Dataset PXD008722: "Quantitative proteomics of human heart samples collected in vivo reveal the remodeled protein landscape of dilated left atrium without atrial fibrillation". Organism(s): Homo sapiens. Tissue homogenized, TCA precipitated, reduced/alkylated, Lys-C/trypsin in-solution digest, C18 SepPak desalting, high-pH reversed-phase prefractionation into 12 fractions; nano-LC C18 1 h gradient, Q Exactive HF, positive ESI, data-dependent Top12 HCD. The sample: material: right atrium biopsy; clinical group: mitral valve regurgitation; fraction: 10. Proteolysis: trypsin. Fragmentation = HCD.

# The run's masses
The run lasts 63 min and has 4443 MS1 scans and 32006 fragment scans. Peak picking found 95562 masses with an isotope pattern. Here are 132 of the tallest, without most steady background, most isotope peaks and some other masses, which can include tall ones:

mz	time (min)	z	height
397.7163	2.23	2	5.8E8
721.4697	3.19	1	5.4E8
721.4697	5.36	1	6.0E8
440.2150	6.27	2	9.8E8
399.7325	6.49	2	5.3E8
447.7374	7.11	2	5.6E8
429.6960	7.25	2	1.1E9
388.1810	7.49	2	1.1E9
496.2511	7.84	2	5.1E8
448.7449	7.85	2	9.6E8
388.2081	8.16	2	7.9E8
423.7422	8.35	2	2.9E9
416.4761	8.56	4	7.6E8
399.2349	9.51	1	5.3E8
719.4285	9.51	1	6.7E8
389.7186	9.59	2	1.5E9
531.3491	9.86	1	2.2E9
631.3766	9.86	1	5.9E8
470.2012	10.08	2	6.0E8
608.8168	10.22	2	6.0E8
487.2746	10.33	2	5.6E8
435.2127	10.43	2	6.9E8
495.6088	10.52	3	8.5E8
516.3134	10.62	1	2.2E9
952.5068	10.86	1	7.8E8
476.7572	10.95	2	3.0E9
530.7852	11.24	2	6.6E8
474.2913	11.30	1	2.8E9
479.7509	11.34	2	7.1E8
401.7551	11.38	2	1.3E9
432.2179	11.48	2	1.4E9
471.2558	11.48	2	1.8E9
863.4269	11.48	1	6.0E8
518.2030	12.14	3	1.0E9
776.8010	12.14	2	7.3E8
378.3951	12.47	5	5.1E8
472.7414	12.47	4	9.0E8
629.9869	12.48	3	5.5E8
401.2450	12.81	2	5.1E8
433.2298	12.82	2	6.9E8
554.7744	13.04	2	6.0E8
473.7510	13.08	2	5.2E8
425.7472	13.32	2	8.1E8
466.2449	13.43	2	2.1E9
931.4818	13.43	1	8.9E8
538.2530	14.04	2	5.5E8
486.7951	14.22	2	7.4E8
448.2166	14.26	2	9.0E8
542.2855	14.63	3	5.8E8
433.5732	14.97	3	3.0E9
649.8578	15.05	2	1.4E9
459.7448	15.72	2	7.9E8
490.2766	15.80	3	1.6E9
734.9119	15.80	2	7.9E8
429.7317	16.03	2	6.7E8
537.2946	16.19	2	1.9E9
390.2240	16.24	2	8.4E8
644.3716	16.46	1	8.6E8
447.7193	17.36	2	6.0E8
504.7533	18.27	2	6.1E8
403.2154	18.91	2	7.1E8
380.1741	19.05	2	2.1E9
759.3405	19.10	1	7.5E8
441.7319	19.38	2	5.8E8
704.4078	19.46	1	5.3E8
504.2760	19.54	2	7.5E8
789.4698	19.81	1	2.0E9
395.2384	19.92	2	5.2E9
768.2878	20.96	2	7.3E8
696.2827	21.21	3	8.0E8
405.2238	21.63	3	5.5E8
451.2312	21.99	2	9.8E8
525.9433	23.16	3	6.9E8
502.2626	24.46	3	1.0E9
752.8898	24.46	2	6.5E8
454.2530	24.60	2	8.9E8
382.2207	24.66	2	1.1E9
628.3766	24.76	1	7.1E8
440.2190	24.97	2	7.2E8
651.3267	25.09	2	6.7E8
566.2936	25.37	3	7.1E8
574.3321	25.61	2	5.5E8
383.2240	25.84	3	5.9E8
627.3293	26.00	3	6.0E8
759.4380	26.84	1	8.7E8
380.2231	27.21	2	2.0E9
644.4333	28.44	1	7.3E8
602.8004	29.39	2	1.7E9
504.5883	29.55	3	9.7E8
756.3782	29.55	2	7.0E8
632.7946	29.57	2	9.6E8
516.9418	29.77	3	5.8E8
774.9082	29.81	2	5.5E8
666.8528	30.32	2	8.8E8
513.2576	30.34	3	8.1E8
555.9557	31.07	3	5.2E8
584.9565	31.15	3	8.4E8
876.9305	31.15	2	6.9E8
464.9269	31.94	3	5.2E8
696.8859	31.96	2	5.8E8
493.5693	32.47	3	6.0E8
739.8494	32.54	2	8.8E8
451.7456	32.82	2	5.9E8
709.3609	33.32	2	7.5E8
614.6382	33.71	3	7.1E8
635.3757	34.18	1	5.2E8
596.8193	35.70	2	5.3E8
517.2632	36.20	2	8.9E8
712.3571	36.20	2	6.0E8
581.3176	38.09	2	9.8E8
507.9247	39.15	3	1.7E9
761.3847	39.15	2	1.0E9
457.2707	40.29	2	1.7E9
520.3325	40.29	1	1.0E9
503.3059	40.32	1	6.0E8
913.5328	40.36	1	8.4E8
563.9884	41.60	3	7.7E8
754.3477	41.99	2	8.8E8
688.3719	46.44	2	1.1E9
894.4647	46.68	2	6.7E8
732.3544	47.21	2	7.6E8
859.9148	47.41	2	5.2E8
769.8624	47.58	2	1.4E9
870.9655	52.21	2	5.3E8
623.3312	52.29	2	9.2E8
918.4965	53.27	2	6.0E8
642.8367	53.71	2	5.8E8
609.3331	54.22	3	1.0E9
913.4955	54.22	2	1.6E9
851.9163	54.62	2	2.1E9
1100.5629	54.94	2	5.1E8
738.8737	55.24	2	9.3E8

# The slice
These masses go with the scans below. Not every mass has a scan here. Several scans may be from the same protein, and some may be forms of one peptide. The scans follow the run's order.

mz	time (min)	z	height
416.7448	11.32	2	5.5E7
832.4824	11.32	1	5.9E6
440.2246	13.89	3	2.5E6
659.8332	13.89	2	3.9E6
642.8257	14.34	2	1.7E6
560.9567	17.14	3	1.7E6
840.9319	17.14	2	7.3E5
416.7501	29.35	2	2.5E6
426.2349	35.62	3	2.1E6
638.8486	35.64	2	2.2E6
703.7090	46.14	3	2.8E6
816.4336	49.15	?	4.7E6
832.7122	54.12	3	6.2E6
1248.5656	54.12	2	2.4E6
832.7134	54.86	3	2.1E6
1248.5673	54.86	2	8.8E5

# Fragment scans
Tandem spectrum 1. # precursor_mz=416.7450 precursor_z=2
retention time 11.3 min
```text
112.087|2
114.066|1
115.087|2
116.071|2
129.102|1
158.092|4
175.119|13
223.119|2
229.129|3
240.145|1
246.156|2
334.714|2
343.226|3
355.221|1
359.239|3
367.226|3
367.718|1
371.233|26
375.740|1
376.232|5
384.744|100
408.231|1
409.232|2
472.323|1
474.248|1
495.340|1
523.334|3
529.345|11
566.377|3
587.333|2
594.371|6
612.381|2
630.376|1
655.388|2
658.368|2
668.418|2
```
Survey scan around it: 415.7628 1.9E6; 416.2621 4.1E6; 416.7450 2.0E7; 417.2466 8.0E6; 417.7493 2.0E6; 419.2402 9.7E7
Leading candidate: M(ox)RGLLAR (98%)
Annotated peaks: 112.087 Imm-R-NH3, 158.092 y1-NH3, 175.119 y1, 229.129 y2-NH3, 240.145 b2-CH4SO, 246.156 y2, 334.714 y6-NH3++, 343.226 y6++, 359.239 y3, 384.744 precursor-CH4SO++, 408.231 precursor-NH3++, 472.323 y4, 474.248 b4, 523.334 b5-CH4SO, 529.345 y5, 587.333 b5, 594.371 b6-CH4SO, 630.376 a6, 658.368 b6, 668.418 y6-NH3

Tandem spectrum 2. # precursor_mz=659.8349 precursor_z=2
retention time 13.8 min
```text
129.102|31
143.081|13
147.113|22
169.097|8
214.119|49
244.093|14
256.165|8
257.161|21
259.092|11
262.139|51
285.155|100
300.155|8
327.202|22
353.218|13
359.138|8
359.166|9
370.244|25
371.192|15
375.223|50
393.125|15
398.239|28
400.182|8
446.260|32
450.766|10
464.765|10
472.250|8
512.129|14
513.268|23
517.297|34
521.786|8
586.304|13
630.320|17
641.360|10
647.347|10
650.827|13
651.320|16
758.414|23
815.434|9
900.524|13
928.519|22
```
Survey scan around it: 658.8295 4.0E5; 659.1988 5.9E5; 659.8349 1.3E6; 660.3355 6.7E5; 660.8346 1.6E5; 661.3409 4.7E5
Leading candidate: SRDIGTKGLNEE (99%)
Annotated peaks: 259.092 y2-H2O, 285.155 int(GLN), 359.166 b3, 464.765 b9++, 472.250 b4, 513.268 b10-NH3++, 521.786 b10++, 586.304 b11++, 630.320 b6, 650.827 precursor-H2O++, 651.320 precursor-NH3++, 758.414 b7, 815.434 b8, 900.524 a9, 928.519 b9

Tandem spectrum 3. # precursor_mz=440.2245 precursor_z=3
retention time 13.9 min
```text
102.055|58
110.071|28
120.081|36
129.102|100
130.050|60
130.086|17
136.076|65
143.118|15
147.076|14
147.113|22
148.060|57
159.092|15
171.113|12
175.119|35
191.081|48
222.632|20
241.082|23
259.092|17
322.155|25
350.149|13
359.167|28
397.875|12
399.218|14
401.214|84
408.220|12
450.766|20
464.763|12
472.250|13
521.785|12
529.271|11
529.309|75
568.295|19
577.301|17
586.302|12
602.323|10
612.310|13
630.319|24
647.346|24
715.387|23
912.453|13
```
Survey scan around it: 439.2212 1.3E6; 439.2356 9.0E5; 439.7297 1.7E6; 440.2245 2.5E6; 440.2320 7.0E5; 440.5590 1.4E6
The same neutral mass as scan 2, in a different charge state and at about the same time. Shared peaks include scan 2's b3, b4, b6, b9++, b10++ and b11++.
Leading candidate: SRDIGTKGLNEE (99%)
Annotated peaks: 102.055 Imm-E, 130.050 y1-H2O, 148.060 y1, 259.092 y2-H2O, 359.167 b3, 399.218 b8-H2O++, 408.220 b8++, 464.763 b9++, 472.250 b4, 521.785 b10++, 529.271 b5, 577.301 b11-H2O++, 586.302 b11++, 602.323 a6, 612.310 b6-H2O, 630.319 b6

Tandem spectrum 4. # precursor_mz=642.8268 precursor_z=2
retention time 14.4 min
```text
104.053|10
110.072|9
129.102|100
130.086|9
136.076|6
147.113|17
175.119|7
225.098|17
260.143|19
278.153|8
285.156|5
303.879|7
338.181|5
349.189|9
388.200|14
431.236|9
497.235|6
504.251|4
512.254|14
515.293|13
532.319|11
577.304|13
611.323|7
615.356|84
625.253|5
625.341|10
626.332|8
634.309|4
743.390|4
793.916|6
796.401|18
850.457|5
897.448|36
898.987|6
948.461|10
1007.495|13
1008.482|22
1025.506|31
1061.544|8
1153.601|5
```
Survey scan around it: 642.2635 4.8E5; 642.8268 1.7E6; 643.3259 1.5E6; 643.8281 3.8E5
Leading candidate: MKQTGQVYAMK (99%)
Annotated peaks: 104.053 Imm-M, 129.102 y1-H2O, 130.086 y1-NH3, 136.076 Imm-Y, 147.113 y1, 260.143 b2, 278.153 y2, 285.156 int(GQV), 349.189 y3, 388.200 b3, 504.251 b9++, 512.254 y4, 577.304 y10++, 611.323 y5, 634.309 precursor-NH3++, 796.401 y7, 897.448 y8, 1007.495 b9, 1008.482 y9-NH3, 1025.506 y9, 1153.601 y10

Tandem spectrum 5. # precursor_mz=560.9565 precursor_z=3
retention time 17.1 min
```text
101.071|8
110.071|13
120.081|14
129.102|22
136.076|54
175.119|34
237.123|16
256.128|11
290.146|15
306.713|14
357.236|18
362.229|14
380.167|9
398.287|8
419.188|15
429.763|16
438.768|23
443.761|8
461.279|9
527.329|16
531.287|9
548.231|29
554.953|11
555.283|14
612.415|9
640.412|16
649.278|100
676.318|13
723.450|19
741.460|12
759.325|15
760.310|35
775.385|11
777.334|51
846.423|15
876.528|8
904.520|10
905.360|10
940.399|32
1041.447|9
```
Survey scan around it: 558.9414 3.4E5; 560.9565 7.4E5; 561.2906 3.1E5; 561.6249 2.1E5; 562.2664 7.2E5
Leading candidate: RIKELTYQTEEDR (99%)
Annotated peaks: 101.071 Imm-Q, 136.076 Imm-Y, 175.119 y1, 290.146 y2, 362.229 b6-H2O++, 380.167 y6-H2O++, 398.287 b3, 419.188 y3, 443.761 b7-H2O++, 527.329 b4, 548.231 y4, 554.953 precursor-H2O+++, 555.283 precursor-NH3+++, 612.415 a5, 640.412 b5, 649.278 y5, 723.450 b6-H2O, 741.460 b6, 759.325 y6-H2O, 760.310 y6-NH3, 777.334 y6, 876.528 a7, 904.520 b7, 940.399 y7, 1041.447 y8

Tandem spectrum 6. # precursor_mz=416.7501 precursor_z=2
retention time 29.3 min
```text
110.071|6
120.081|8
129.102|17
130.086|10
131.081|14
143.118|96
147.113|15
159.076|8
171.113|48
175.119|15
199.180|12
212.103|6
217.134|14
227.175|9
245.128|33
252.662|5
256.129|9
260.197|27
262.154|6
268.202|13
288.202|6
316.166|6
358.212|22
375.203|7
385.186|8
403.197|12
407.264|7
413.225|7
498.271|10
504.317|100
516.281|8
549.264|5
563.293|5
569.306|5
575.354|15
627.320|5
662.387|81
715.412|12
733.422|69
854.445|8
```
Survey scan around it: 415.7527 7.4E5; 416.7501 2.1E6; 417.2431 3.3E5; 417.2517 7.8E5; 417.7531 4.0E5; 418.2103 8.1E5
Leading candidate: VASAPFLK (99%)
Annotated peaks: 120.081 Imm-F, 129.102 y1-H2O, 130.086 y1-NH3, 131.081 int(AS-CO), 143.118 a2, 147.113 y1, 159.076 int(AS), 171.113 b2, 217.134 int(PF-CO), 245.128 int(PF), 252.662 y4++, 256.129 int(SAP), 260.197 y2, 316.166 int(APF), 358.212 y7-H2O++, 403.197 int(SAPF), 407.264 y3, 504.317 y4, 575.354 y5, 662.387 y6, 715.412 y7-H2O, 733.422 y7

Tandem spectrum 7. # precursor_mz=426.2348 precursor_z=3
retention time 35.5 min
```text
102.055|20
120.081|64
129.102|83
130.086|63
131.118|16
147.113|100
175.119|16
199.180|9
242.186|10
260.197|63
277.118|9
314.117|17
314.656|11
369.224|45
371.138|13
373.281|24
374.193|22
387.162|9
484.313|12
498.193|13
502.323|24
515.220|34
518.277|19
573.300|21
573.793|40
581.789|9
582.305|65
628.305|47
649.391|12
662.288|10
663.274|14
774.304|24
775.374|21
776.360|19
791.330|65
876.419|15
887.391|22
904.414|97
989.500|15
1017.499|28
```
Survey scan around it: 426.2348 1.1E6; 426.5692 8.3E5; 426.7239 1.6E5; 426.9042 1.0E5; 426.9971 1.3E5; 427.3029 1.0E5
Leading candidate: LQRDDFEILK (99%)
Annotated peaks: 102.055 Imm-E, 120.081 Imm-F, 129.102 y1-H2O, 130.086 y1-NH3, 147.113 y1, 242.186 y2-H2O, 260.197 y2, 277.118 int(FE), 314.656 b5++, 373.281 y3, 387.162 int(RDD), 484.313 y4-H2O, 502.323 y4, 515.220 int(QRDD), 518.277 y8++, 573.300 y9-H2O++, 573.793 y9-NH3++, 582.305 y9++, 628.305 b5, 649.391 y5, 775.374 b6, 876.419 a7, 887.391 b7-NH3, 904.414 b7, 989.500 a8, 1017.499 b8

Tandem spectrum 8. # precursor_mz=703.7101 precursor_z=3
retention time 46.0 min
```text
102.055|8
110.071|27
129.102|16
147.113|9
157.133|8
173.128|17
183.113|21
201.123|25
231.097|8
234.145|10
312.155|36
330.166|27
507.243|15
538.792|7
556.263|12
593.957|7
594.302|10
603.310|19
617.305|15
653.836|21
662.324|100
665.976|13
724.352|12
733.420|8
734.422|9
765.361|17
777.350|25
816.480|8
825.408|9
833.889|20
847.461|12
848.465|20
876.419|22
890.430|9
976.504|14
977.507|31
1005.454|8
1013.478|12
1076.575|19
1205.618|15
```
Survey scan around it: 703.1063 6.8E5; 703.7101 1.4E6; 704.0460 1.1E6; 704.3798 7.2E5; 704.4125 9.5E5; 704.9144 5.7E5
Leading candidate: LGQAEKTELDAHLENLLSK (60%)
Annotated peaks: 102.055 Imm-E, 110.071 Imm-H, 129.102 y1-H2O, 147.113 y1, 234.145 y2, 816.480 y7, 825.408 b15++

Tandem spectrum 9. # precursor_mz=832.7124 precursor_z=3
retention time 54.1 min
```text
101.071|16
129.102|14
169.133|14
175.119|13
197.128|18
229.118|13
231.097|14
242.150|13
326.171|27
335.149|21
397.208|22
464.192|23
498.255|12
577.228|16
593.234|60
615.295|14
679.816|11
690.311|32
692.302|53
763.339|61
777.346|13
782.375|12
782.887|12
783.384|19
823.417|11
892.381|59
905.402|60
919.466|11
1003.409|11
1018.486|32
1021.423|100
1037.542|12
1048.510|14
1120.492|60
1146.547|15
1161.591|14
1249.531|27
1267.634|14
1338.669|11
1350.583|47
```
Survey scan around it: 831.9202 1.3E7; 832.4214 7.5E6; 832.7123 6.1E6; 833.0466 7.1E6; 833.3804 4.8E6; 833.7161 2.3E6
Leading candidate: KM(ox)DADLSQLQTEVEEAVQ(deam)EC(cam)R (99%)
Annotated peaks: 101.071 Imm-Q, 175.119 y1, 229.118 int(DL), 231.097 int(TE), 242.150 int(QL), 335.149 y2, 464.192 y3, 577.228 b5, 593.234 y4, 615.295 b11-H2O++, 679.816 b12-H2O++, 690.311 b6, 692.302 y5, 763.339 y6, 777.346 b7, 892.381 y7, 905.402 b8, 1003.409 y8-H2O, 1018.486 b9, 1021.423 y8, 1120.492 y9, 1146.547 b10, 1249.531 y10, 1350.583 y11

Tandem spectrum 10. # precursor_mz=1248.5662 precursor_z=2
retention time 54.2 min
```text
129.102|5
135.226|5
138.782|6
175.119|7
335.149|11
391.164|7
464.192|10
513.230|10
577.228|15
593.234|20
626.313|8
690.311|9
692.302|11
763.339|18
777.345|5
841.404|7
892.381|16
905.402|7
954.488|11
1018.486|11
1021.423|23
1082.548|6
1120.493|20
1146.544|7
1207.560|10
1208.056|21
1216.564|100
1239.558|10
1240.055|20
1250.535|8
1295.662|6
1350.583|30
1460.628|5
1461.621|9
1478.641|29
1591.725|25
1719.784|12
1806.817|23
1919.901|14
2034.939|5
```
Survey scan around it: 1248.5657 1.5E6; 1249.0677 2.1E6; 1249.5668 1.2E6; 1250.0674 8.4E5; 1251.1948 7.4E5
The same neutral mass as scan 9, in a different charge state and at about the same time. Recurring here: that scan's y3, y4, y5, y6, y7, y8, y9 and y11.
Leading candidate: KM(ox)DADLSQLQTEVEEAVQ(deam)EC(cam)R (99%)
Annotated peaks: 175.119 y1, 335.149 y2, 391.164 b3, 464.192 y3, 513.230 b5-CH4SO, 577.228 b5, 593.234 y4, 626.313 b6-CH4SO, 690.311 b6, 692.302 y5, 763.339 y6, 777.345 b7, 841.404 b8-CH4SO, 892.381 y7, 905.402 b8, 954.488 b9-CH4SO, 1018.486 b9, 1021.423 y8, 1082.548 b10-CH4SO, 1120.493 y9, 1146.544 b10, 1216.564 precursor-CH4SO++, 1239.558 precursor-H2O++, 1240.055 precursor-NH3++, 1350.583 y11, 1460.628 y12-H2O, 1461.621 y12-NH3, 1478.641 y12, 1591.725 y13, 1719.784 y14, 1806.817 y15, 1919.901 y16, 2034.939 y17

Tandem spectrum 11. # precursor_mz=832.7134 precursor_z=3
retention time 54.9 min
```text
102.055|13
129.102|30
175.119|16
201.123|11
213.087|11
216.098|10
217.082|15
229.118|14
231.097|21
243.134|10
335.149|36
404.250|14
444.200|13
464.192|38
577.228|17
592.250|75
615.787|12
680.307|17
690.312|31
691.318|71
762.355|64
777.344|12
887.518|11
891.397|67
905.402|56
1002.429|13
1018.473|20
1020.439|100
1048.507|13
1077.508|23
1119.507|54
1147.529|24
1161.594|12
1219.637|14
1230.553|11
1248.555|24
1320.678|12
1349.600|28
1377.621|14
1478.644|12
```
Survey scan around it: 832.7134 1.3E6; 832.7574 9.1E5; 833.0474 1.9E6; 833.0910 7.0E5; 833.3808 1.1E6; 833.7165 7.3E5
Same neutral mass as scan 10, at another charge. A modification may sit on another residue here, which would move the fragments between the two sites. Shared peaks include that scan's b5, b6, b7, b8, y1, y2, y3 and y12.
Leading candidate: KM(ox)DADLSQLQ(deam)TEVEEAVQEC(cam)R (99%)
Annotated peaks: 102.055 Imm-E, 175.119 y1, 201.123 int(LS), 213.087 int(Q(deam)T-H2O), 216.098 int(SQ), 229.118 int(DL), 231.097 int(Q(deam)T), 243.134 int(LQ(deam)), 335.149 y2, 464.192 y3, 577.228 b5, 592.250 y4, 615.787 b11-H2O++, 680.307 b12-H2O++, 690.312 b6, 691.318 y5, 762.355 y6, 777.344 b7, 891.397 y7, 905.402 b8, 1002.429 y8-H2O, 1020.439 y8, 1119.507 y9, 1147.529 b10, 1349.600 y11, 1377.621 b12, 1478.644 y12

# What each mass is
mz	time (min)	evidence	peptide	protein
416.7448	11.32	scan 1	M(ox)RGLLAR	COX6C
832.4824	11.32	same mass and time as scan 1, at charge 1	M(ox)RGLLAR	COX6C
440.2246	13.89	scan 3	SRDIGTKGLNEE	MYH7
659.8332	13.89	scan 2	SRDIGTKGLNEE	MYH7
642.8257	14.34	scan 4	MKQTGQVYAMK	DMPK
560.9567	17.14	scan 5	RIKELTYQTEEDR	MYH7
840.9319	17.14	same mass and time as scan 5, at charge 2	RIKELTYQTEEDR	MYH7
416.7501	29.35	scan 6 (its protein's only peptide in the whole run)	VASAPFLK	ABCA9 (rests on one peptide)
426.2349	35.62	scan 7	LQRDDFEILK	DMPK (or a close relative)
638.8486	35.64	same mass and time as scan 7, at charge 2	LQRDDFEILK	DMPK (or a close relative)
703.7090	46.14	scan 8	LGQAEKTELDAHLENLLSK (uncertain)	SH3GLB1, if the peptide is right
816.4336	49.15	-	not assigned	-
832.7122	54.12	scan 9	KM(ox)DADLSQLQTEVEEAVQ(deam)EC(cam)R	MYH7
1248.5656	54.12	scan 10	KM(ox)DADLSQLQTEVEEAVQ(deam)EC(cam)R	MYH7
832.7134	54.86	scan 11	KM(ox)DADLSQLQ(deam)TEVEEAVQEC(cam)R	MYH7
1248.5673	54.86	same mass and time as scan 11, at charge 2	KM(ox)DADLSQLQ(deam)TEVEEAVQEC(cam)R	MYH7

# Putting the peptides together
- Scans 2, 3, 5, 9, 10 and 11: 3 peptides of Myosin-7 (MYH7, P12883). These scans cover residues 1729-1749, 1846-1858 and 1924-1935 of its 1935 residues.
- Scans 4 and 7: 2 peptides of Myotonin-protein kinase (DMPK, Q09013). These scans cover residues 66-75 and 90-100 of its 629 residues. 1 of the peptides could also come from a close relative.